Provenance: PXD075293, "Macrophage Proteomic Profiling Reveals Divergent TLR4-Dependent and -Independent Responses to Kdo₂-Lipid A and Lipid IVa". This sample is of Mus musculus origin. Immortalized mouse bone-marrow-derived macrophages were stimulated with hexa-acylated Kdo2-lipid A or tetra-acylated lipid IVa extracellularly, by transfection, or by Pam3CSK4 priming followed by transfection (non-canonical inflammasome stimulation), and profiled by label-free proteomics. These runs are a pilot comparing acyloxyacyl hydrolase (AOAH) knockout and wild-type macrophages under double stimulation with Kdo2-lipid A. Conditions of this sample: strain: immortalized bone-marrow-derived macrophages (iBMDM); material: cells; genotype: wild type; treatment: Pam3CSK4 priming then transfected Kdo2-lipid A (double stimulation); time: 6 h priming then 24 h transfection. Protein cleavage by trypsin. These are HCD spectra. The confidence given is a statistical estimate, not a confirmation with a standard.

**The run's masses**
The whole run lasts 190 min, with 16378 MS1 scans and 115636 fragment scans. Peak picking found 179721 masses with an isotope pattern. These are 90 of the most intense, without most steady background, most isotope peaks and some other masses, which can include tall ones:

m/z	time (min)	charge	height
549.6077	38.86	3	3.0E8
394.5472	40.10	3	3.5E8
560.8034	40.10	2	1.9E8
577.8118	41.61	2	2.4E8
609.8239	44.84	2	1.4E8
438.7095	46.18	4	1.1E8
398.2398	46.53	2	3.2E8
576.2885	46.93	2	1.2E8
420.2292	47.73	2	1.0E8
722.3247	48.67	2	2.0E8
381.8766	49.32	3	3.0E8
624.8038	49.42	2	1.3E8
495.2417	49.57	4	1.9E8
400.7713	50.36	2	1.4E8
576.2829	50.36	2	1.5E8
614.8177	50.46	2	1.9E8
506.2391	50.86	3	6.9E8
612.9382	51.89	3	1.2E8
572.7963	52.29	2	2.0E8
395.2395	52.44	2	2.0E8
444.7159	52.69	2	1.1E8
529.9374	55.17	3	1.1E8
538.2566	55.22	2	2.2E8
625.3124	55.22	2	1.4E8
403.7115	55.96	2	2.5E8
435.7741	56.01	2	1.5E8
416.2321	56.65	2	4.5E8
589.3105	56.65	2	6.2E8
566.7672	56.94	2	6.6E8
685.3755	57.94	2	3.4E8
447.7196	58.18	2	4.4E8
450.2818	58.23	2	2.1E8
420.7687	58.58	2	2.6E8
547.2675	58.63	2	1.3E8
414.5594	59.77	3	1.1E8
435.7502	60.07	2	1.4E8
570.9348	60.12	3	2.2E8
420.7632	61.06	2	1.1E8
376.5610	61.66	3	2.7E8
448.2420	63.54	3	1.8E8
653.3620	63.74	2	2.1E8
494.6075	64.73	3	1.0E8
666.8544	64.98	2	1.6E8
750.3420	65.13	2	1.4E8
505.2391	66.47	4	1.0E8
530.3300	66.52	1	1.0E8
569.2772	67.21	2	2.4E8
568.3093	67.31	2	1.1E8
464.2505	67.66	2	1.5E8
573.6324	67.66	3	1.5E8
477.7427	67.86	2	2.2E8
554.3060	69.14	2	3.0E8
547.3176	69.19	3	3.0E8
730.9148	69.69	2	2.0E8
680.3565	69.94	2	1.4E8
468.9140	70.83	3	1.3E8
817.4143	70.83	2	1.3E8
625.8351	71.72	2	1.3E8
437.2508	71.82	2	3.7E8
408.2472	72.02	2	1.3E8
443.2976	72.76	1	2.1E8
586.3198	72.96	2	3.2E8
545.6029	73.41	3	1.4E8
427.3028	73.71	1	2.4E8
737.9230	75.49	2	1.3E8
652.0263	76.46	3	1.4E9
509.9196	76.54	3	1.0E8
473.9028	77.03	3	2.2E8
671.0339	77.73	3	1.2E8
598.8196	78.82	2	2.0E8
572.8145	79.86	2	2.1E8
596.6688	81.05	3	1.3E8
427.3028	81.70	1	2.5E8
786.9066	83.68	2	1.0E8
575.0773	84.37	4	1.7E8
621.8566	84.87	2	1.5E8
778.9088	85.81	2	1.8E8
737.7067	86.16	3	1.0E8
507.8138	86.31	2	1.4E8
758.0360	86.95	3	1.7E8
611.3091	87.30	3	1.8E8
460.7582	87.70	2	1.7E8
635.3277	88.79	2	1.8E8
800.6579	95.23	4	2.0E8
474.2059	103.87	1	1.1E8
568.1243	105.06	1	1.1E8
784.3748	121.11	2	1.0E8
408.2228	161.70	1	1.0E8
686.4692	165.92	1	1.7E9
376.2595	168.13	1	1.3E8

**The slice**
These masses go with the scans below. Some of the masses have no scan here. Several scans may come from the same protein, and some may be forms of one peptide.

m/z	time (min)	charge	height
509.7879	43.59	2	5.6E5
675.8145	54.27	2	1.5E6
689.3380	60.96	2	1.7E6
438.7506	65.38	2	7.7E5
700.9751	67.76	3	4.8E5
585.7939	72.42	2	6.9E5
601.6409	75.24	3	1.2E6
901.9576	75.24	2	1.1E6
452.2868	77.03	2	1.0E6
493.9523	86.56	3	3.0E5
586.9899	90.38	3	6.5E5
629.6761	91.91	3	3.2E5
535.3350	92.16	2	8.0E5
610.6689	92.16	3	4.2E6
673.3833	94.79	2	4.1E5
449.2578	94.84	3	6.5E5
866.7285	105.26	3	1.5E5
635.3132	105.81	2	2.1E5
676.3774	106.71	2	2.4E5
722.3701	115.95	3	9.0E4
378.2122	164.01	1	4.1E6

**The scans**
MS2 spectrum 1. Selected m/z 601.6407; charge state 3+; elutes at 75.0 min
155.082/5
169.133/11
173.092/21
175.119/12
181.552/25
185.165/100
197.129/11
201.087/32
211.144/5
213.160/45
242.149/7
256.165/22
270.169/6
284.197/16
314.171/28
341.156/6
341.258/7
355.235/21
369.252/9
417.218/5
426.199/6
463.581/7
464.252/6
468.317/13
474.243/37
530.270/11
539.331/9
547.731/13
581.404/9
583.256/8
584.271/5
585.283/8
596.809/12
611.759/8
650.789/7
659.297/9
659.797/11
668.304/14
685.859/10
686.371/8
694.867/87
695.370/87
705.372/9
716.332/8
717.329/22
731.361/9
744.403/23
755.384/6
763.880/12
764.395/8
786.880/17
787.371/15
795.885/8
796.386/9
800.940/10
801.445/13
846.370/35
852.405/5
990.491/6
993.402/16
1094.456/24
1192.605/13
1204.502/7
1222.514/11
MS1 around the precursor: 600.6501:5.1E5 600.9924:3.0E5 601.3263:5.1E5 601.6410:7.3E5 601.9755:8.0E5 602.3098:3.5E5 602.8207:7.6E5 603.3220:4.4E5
ID: VIAALLQTM(+15.99)EDQGNQR
Estimated confidence: 0.99
From: Importin-5 (Ipo5, Q8BKC5)
Peak identities: y1 = 175.119, a2 = 185.165, b2 = 213.160, internal LQ = 242.149, internal IAA = 256.165, b3 = 284.197, b4 = 355.235, internal IAAL = 369.252, y3 = 417.218, b5 = 468.317, y4 = 474.243, y9²⁺ = 547.731, b6 = 581.404, y10²⁺ = 611.759, y11-H2O²⁺ = 659.297, y11-H2O²⁺ iso1 = 659.797, y11²⁺ = 668.304, y12-NH3²⁺ = 716.332, y6 = 717.329, y14-CH4SO²⁺ = 763.880, y14-H2O²⁺ = 786.880, y14-NH3²⁺ = 787.371, y14²⁺ = 795.885, y14²⁺ iso1 = 796.386, y7 = 846.370, y8 = 993.402, y9 = 1094.456, y10-H2O = 1204.502, y10 = 1222.514

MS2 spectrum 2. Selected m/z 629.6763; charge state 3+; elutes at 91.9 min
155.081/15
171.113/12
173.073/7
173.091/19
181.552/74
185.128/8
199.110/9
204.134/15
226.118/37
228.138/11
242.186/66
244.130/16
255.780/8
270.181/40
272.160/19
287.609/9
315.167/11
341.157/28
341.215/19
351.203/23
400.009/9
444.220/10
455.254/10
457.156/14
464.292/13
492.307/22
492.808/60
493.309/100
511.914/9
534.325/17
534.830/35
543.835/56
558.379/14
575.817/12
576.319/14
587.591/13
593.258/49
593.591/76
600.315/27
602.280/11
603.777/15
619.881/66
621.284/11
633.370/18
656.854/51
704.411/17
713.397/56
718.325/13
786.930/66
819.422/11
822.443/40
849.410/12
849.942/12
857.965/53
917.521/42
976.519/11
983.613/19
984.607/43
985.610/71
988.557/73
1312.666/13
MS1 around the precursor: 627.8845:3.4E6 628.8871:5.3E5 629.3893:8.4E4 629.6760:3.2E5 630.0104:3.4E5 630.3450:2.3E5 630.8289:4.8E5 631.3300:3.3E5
ID: no confident match

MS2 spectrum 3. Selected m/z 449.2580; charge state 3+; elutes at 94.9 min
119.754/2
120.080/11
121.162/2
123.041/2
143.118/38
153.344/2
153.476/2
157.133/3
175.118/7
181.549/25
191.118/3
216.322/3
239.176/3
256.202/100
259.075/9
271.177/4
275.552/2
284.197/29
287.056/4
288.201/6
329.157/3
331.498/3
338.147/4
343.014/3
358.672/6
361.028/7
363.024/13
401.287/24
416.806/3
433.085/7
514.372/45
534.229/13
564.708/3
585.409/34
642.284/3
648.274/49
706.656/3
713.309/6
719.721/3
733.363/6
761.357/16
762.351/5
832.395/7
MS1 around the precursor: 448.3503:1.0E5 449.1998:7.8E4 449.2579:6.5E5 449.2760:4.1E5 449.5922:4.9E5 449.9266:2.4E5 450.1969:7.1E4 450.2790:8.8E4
ID: RFDDNLAILLR
Estimated confidence: 0.99
From: Three-prime repair exonuclease 1 (Trex1, Q91XB0)
Peak identities: immonium F = 120.080, y1 = 175.118, y2-NH3 = 271.177, y2 = 288.201, y3 = 401.287, y4 = 514.372, b4 = 534.229, y5 = 585.409, b5 = 648.274, a6 = 733.363, b6 = 761.357, b7 = 832.395

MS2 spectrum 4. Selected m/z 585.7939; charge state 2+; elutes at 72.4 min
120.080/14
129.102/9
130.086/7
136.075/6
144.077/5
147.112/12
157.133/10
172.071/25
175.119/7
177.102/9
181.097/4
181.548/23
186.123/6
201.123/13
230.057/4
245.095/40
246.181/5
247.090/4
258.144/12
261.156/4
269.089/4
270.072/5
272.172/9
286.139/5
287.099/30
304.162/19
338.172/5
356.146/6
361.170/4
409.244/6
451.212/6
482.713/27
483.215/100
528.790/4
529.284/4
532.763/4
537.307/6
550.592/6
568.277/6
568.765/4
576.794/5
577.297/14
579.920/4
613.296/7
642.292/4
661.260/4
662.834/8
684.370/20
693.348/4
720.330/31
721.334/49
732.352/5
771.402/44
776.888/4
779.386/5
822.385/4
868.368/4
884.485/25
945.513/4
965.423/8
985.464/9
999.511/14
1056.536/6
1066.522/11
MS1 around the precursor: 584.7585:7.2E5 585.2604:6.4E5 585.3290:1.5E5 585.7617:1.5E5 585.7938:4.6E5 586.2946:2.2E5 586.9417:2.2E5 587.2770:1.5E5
ID: NGDLSFQYVK
Estimated confidence: 0.99
From: Glucosamine-6-phosphate deaminase 1 (Gnpda1, O88958)
Peak identities: immonium F = 120.080, y1-H2O = 129.102, y1-NH3 = 130.086, immonium Y = 136.075, a2 = 144.077, y1 = 147.112, b2 = 172.071, y2 = 246.181, b3-H2O = 269.089, b3-NH3 = 270.072, internal GDL = 286.139, b3 = 287.099, y3 = 409.244, y4 = 537.307, y5 = 684.370, y6 = 771.402, y7 = 884.485, y8 = 999.511, y9 = 1056.536

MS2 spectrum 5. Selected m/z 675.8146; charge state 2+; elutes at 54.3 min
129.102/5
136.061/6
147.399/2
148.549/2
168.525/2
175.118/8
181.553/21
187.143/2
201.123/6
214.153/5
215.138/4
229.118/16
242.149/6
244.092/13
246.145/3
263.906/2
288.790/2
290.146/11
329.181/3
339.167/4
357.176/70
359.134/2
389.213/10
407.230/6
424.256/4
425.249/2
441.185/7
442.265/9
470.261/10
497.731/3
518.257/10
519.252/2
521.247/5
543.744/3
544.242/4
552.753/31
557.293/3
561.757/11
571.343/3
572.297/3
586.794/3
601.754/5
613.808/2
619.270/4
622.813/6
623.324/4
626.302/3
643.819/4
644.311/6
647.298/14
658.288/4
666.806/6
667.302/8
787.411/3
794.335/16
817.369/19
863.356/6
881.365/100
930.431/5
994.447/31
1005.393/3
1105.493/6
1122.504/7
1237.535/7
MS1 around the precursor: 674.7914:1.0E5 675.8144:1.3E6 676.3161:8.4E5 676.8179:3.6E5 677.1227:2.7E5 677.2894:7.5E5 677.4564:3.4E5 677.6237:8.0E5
ID: IDQISM(+15.99)EEVDR
Estimated confidence: 0.99
From: Developmentally-regulated GTP-binding protein 2 (Drg2, Q9QXB9)
Peak identities: y1 = 175.118, a2 = 201.123, internal QI-CO = 214.153, b2 = 229.118, internal QI = 242.149, internal DQ = 244.092, y2 = 290.146, a3 = 329.181, b3-H2O = 339.167, b3 = 357.176, y3 = 389.213, y7²⁺ = 441.185, a4 = 442.265, b4 = 470.261, y8²⁺ = 497.731, y4 = 518.257, y9-H2O²⁺ = 552.753, b5 = 557.293, y9²⁺ = 561.757, y10²⁺ = 619.270, y5 = 647.298, parent-H2O²⁺ = 666.806, parent-NH3²⁺ = 667.302, y6 = 794.335, y7-CH4SO = 817.369, y7-H2O = 863.356, y7 = 881.365, y8 = 994.447, y9 = 1122.504, y10 = 1237.535

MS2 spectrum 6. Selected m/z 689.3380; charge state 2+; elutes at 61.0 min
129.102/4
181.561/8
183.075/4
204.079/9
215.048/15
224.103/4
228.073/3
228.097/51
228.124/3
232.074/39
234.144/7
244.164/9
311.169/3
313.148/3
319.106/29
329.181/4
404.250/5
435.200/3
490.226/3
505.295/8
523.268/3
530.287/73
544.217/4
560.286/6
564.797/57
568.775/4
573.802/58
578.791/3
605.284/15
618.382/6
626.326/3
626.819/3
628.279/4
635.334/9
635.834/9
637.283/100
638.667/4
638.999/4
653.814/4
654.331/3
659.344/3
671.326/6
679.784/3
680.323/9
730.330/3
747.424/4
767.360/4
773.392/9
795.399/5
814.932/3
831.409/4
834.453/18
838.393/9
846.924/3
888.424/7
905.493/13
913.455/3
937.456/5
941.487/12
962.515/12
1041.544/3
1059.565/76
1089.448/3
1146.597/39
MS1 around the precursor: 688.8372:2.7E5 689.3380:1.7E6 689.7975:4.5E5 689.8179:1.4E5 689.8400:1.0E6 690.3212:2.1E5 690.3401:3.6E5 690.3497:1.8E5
ID: AC(+57.02)SPGASEITGLSK
Estimated confidence: 0.99
From: Three-prime repair exonuclease 1 (Trex1, Q91XB0)
Peak identities: y1-H2O = 129.102, a2 = 204.079, b2 = 232.074, y2 = 234.144, internal SPGA = 313.148, b3 = 319.106, y4 = 404.250, y5 = 505.295, y11²⁺ = 530.287, b6 = 544.217, y12-H2O²⁺ = 564.797, y12²⁺ = 573.802, y6 = 618.382, y13²⁺ = 653.814, y7 = 747.424, y8 = 834.453, y9 = 905.493, y10 = 962.515, y11 = 1059.565, y12 = 1146.597

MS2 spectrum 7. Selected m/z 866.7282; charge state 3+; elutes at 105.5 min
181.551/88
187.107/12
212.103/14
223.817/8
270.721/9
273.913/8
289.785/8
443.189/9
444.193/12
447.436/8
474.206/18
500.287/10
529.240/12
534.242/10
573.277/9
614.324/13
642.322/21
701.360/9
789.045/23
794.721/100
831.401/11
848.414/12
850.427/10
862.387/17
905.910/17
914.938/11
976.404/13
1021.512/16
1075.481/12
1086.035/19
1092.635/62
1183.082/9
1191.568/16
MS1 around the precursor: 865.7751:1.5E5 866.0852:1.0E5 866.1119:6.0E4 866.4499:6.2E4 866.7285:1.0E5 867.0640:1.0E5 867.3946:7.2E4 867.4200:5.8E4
ID: YAEYFISPM(+15.99)LQYVC(+57.02)DNSPEVR at M+1
Estimated confidence: 0.80
Next best: YAEYFISP(+15.99)MLQYVC(+57.02)DNSPEVR at M+1 (confidence 0.10)
The doubt is over which residue is modified.
From: Importin-5 (Ipo5, Q8BKC5)
Peak identities for the first candidate: y4 = 500.287, y9-H2O²⁺ = 529.240, y6 = 701.360, y14²⁺ = 862.387, y15²⁺ = 905.910, y8 = 976.404, y9 = 1075.481

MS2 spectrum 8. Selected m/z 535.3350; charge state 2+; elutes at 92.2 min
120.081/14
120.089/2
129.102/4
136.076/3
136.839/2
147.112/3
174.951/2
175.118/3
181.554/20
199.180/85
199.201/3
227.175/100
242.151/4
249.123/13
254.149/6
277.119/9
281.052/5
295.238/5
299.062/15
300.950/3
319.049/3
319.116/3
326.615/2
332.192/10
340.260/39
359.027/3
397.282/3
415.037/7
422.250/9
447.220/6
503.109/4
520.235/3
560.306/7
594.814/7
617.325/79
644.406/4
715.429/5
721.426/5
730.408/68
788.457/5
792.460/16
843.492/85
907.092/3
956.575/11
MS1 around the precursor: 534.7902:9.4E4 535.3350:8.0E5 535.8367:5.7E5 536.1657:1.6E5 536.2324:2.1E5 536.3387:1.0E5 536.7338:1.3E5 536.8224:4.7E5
ID: ILILGLDGAGK
Estimated confidence: 0.99
From: ADP-ribosylation factor-like protein 1 (Arl1, P61211)
Peak identities: y1-H2O = 129.102, y1 = 147.112, a2 = 199.180, b2 = 227.175, y4 = 332.192, b3 = 340.260, internal LILG = 397.282, y9²⁺ = 422.250, y5 = 447.220, y6 = 560.306, y7 = 617.325, y8 = 730.408, y9 = 843.492, y10 = 956.575

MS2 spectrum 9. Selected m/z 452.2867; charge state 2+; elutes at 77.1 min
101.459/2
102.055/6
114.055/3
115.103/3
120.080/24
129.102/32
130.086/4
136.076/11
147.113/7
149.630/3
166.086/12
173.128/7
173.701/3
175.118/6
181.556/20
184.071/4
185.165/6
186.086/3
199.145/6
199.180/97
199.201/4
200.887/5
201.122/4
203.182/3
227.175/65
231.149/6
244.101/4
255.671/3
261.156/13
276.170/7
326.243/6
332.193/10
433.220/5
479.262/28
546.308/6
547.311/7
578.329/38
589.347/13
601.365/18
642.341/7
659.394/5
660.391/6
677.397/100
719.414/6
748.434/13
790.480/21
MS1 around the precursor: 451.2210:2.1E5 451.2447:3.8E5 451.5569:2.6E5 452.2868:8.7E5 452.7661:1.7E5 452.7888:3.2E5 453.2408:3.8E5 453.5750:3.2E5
ID: ILVVFANK
Estimated confidence: 0.99
From: ADP-ribosylation factor-like protein 1 (Arl1, P61211)
Peak identities: immonium F = 120.080, y1-H2O = 129.102, y1-NH3 = 130.086, y1 = 147.113, internal AN = 186.086, internal VV = 199.145, a2 = 199.180, b2 = 227.175, y2 = 261.156, b3 = 326.243, y3 = 332.193, y4 = 479.262, y5 = 578.329, y6 = 677.397, y7 = 790.480

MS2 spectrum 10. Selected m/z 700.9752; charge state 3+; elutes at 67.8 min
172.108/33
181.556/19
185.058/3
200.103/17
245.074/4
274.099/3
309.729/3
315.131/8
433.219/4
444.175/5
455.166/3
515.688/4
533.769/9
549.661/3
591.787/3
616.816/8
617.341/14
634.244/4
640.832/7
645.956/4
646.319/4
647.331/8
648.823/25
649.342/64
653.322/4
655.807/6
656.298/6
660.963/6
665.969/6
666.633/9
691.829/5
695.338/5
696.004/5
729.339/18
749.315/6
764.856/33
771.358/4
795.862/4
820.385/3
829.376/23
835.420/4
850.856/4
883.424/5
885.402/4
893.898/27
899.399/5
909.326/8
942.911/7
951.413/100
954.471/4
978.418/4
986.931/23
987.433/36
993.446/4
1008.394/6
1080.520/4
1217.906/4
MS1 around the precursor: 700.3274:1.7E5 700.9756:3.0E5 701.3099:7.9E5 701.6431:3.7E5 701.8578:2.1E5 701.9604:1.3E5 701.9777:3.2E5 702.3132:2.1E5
ID: (+57.02)-AADEEAFEDNSEEYIRR
Estimated confidence: 0.85
Next best: other (confidence 0.15)
From: Exportin-2 (Cse1l, Q9ERK4)
Peak identities: a2 = 172.108, b2 = 200.103, b3 = 315.131, b4 = 444.175, y8²⁺ = 533.769, y10²⁺ = 655.807, y11²⁺ = 729.339, y12²⁺ = 764.856, y13²⁺ = 829.376, y14²⁺ = 893.898, y15²⁺ = 951.413, y16-NH3²⁺ = 978.418, y16²⁺ = 986.931, y16²⁺ iso1 = 987.433

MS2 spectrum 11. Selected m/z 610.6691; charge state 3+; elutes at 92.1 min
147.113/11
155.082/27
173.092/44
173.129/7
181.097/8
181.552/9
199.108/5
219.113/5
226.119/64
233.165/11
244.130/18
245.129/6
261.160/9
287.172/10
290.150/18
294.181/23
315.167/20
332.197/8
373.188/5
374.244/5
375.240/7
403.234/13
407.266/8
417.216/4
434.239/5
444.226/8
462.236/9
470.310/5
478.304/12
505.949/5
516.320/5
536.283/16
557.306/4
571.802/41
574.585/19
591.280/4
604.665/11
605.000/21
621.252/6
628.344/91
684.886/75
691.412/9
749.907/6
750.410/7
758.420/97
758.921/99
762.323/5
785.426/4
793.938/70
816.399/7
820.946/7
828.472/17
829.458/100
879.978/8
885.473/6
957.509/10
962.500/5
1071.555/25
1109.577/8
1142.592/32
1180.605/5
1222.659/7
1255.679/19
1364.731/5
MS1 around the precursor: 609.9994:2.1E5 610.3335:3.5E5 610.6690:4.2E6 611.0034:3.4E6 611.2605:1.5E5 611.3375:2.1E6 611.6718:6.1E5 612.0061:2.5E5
ID: ATAAFILANEHNVALFK
Estimated confidence: 0.99
From: Importin-5 (Ipo5, Q8BKC5)
Peak identities: y1 = 147.113, b2-H2O = 155.082, b2 = 173.092, internal AF = 219.113, b3-H2O = 226.119, internal FI-CO = 233.165, b3 = 244.130, internal FI = 261.160, a4 = 287.172, internal AAF = 290.150, y2 = 294.181, b4 = 315.167, internal AFI = 332.197, internal FIL = 374.244, internal AAFI = 403.234, y3 = 407.266, a5 = 434.239, b5-H2O = 444.226, b5 = 462.236, y4 = 478.304, y9²⁺ = 536.283, b6-H2O = 557.306, y10²⁺ = 571.802, parent-H2O³⁺ = 604.665, parent-H2O³⁺ iso1 = 605.000, y11²⁺ = 628.344, y12²⁺ = 684.886, y6 = 691.412, y13-NH3²⁺ = 749.907, y13-NH3²⁺ iso1 = 750.410, y13²⁺ = 758.420, y13²⁺ iso1 = 758.921, y14-NH3²⁺ = 785.426, y14²⁺ = 793.938, y15-NH3²⁺ = 820.946, y7 = 828.472, y15²⁺ = 829.458, y16²⁺ = 879.978, y8 = 957.509, y9 = 1071.555, y10 = 1142.592, y11 = 1255.679

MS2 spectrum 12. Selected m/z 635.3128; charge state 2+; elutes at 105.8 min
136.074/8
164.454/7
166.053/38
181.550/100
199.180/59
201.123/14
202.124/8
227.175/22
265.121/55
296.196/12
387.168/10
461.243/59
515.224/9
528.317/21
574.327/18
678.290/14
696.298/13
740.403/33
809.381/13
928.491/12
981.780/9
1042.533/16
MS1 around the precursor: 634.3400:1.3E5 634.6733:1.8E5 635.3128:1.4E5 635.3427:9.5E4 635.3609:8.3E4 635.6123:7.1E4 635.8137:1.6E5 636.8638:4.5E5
ID: EFQQYLPVVM(+15.99)
Estimated confidence: 0.90
From: Importin-5 (Ipo5, Q8BKC5)
Peak identities: immonium Y = 136.074, y1 = 166.053, y2-CH4SO = 201.123, y2 = 265.121, internal PVV = 296.196, b3-H2O = 387.168, y4 = 461.243, b4-H2O = 515.224, y5 = 574.327, b5-H2O = 678.290, b5 = 696.298, b6 = 809.381

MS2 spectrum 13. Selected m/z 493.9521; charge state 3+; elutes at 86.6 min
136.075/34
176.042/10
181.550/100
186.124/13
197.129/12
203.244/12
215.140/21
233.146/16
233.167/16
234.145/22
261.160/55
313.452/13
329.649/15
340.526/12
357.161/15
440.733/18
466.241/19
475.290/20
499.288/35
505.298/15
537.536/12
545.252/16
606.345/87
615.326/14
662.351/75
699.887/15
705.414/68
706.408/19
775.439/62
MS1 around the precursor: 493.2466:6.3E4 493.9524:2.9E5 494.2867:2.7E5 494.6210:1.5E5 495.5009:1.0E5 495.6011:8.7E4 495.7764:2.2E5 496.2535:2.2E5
ID: KDAAIYLVTSLASK
Estimated confidence: 0.90
From: Exportin-2 (Cse1l, Q9ERK4)
Peak identities: immonium Y = 136.075, y2 = 234.145, b5 = 499.288, y5 = 505.298, y6 = 606.345, b6 = 662.351, y7 = 705.414, b7 = 775.439

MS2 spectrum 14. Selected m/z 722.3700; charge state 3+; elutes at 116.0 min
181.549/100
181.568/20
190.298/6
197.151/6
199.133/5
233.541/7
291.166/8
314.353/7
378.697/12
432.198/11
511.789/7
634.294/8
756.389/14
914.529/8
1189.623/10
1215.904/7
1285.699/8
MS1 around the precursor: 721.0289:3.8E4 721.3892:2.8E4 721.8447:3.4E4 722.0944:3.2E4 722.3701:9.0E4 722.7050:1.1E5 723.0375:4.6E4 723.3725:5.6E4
ID: no reliable match

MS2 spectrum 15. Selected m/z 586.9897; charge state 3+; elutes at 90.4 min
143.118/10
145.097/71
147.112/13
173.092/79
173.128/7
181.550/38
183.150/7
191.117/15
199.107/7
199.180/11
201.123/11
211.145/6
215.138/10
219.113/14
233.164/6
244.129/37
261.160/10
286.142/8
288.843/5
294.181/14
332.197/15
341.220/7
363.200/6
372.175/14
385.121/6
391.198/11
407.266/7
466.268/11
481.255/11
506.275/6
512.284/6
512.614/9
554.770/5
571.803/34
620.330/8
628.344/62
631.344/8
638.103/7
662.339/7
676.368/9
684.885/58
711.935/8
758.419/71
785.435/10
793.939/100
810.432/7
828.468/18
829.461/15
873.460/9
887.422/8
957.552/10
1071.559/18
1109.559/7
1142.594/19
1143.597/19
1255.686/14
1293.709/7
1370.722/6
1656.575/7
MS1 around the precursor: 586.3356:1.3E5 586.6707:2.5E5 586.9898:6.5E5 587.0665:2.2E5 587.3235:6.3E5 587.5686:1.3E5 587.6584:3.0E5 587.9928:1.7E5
Compared with scan 11, this peptide measures about 71.04 Da lighter. The peaks in common include that scan's y10, y10²⁺, y11, y11²⁺, y12²⁺, y13²⁺, y14²⁺ and y15²⁺. Moved by the same mass: that scan's b3 to 173.092 (b2 here), b4 to 244.129 (b3 here), b5 to 391.198 (b4 here).
ID: TAAFILANEHNVALFK
Estimated confidence: 0.99
From: Importin-5 (Ipo5, Q8BKC5)
Peak identities: a2 = 145.097, y1 = 147.112, b2 = 173.092, internal AF-CO = 191.117, internal AF = 219.113, internal FI-CO = 233.164, b3 = 244.129, internal FI = 261.160, y2 = 294.181, internal AFI = 332.197, a4 = 363.200, b4 = 391.198, y3 = 407.266, y10²⁺ = 571.803, y11²⁺ = 628.344, y12-NH3²⁺ = 676.368, y12²⁺ = 684.885, y13²⁺ = 758.419, y14²⁺ = 793.939, y7 = 828.468, y15²⁺ = 829.461, y9 = 1071.559, y10 = 1142.594, y10 iso1 = 1143.597, y11 = 1255.686

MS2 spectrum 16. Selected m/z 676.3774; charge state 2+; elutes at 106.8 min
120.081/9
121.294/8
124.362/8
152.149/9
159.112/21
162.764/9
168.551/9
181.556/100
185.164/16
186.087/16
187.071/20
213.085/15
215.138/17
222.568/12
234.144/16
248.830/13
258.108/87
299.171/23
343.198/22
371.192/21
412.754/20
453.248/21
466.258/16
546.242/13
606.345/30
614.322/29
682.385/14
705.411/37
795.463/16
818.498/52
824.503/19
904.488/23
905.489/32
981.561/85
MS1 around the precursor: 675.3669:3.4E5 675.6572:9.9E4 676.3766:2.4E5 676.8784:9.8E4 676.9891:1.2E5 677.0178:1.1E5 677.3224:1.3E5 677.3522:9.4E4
Against scan 13, the neutral mass is about 128.09 Da lighter. The peaks in common include that scan's y2, y6 and y7. Moved by the same mass: scan 13's b5 to 371.192 (b4 here).
ID: DAAIYLVTSLASK
Estimated confidence: 0.99
From: Exportin-2 (Cse1l, Q9ERK4)
Peak identities: b2 = 187.071, y2 = 234.144, b3 = 258.108, a4 = 343.198, b4 = 371.192, y6 = 606.345, y7 = 705.411, y8 = 818.498, y9 = 981.561

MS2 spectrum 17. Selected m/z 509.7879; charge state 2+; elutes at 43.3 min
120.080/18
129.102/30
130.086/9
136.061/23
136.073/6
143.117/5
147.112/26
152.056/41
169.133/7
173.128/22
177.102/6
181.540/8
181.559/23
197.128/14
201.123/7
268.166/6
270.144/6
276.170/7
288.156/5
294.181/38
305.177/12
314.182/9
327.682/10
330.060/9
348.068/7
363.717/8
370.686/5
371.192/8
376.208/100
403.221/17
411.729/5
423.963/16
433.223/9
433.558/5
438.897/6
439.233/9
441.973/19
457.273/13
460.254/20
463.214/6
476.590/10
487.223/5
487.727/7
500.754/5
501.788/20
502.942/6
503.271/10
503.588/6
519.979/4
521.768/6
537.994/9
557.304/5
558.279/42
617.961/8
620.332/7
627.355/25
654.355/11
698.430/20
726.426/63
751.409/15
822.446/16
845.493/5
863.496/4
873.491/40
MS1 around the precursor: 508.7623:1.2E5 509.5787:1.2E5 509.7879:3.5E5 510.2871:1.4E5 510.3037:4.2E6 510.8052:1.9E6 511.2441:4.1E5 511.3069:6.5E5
ID: VPAPPPTSPR
Estimated confidence: 0.99
From: Serine protease HTRA2, mitochondrial (Htra2, Q9JIY5)
Peak identities: a2 = 169.133, b2 = 197.128, b3 = 268.166, y6²⁺ = 327.682, y7²⁺ = 376.208, y8²⁺ = 411.729, y4 = 460.254, y5 = 557.304, y6 = 654.355, y7 = 751.409, y8 = 822.446

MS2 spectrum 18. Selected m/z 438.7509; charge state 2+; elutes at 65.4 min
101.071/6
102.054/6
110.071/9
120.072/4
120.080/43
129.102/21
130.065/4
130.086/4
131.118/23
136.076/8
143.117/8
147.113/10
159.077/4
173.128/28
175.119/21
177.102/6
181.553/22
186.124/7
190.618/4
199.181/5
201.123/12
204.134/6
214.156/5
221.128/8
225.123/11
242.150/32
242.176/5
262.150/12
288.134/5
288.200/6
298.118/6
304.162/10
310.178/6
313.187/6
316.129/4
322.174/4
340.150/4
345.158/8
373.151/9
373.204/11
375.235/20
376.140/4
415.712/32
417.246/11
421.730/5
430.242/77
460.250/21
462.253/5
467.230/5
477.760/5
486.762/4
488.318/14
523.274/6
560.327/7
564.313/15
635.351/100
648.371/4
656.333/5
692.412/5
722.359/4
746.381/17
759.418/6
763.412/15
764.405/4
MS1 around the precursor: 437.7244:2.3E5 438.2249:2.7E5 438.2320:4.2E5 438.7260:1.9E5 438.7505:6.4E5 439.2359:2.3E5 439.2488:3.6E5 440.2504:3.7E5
ID: LQAFLER
Estimated confidence: 0.99
From: Exportin-2 (Cse1l, Q9ERK4)
Peak identities: immonium Q = 101.071, immonium E = 102.054, immonium F = 120.080, y1 = 175.119, a2 = 214.156, b2-NH3 = 225.123, b2 = 242.150, y2 = 304.162, b3 = 313.187, y6-H2O²⁺ = 373.204, y3 = 417.246, b4 = 460.250, y4 = 564.313, y5 = 635.351, y6-NH3 = 746.381, y6 = 763.412

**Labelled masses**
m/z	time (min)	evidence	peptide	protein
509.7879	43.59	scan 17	VPAPPPTSPR	Htra2
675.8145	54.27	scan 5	IDQISM(+15.99)EEVDR	Drg2
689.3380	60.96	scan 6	AC(+57.02)SPGASEITGLSK	Trex1
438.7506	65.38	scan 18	LQAFLER	Cse1l
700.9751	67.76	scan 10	(+57.02)-AADEEAFEDNSEEYIRR	Cse1l
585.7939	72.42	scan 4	NGDLSFQYVK	Gnpda1
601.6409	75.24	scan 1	VIAALLQTM(+15.99)EDQGNQR	Ipo5
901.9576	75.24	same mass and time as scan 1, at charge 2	VIAALLQTM(+15.99)EDQGNQR	Ipo5
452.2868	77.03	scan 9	ILVVFANK	Arl1
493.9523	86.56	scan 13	KDAAIYLVTSLASK	Cse1l
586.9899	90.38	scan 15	TAAFILANEHNVALFK	Ipo5
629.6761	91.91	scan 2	unknown	-
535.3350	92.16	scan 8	ILILGLDGAGK	Arl1
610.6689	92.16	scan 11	ATAAFILANEHNVALFK	Ipo5
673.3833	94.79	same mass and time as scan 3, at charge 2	RFDDNLAILLR	Trex1
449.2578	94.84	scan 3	RFDDNLAILLR	Trex1
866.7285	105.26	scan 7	YAEYFISPM(+15.99)LQYVC(+57.02)DNSPEVR at M+1 (site uncertain)	Ipo5
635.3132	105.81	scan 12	EFQQYLPVVM(+15.99)	Ipo5
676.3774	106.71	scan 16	DAAIYLVTSLASK	Cse1l
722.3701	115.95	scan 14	unknown	-
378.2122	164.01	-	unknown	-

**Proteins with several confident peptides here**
- Scans 1, 7, 11, 12 and 15: 5 peptides of Importin-5 (Ipo5, Q8BKC5). These scans cover residues 196-212, 442-457, 618-627 and 902-922 of its 1097 residues.
- Scans 3 and 6: 2 peptides of Three-prime repair exonuclease 1 (Trex1, Q91XB0). These scans cover residues 76-89 and 99-109 of its 314 residues.
- Scans 8 and 9: 2 peptides of ADP-ribosylation factor-like protein 1 (Arl1, P61211). These scans cover residues 20-30 and 120-127 of its 181 residues.
- Scans 10, 13, 16 and 18: 4 peptides of Exportin-2 (Cse1l, Q9ERK4). These scans cover residues 356-372, 427-440 and 708-714 of its 971 residues.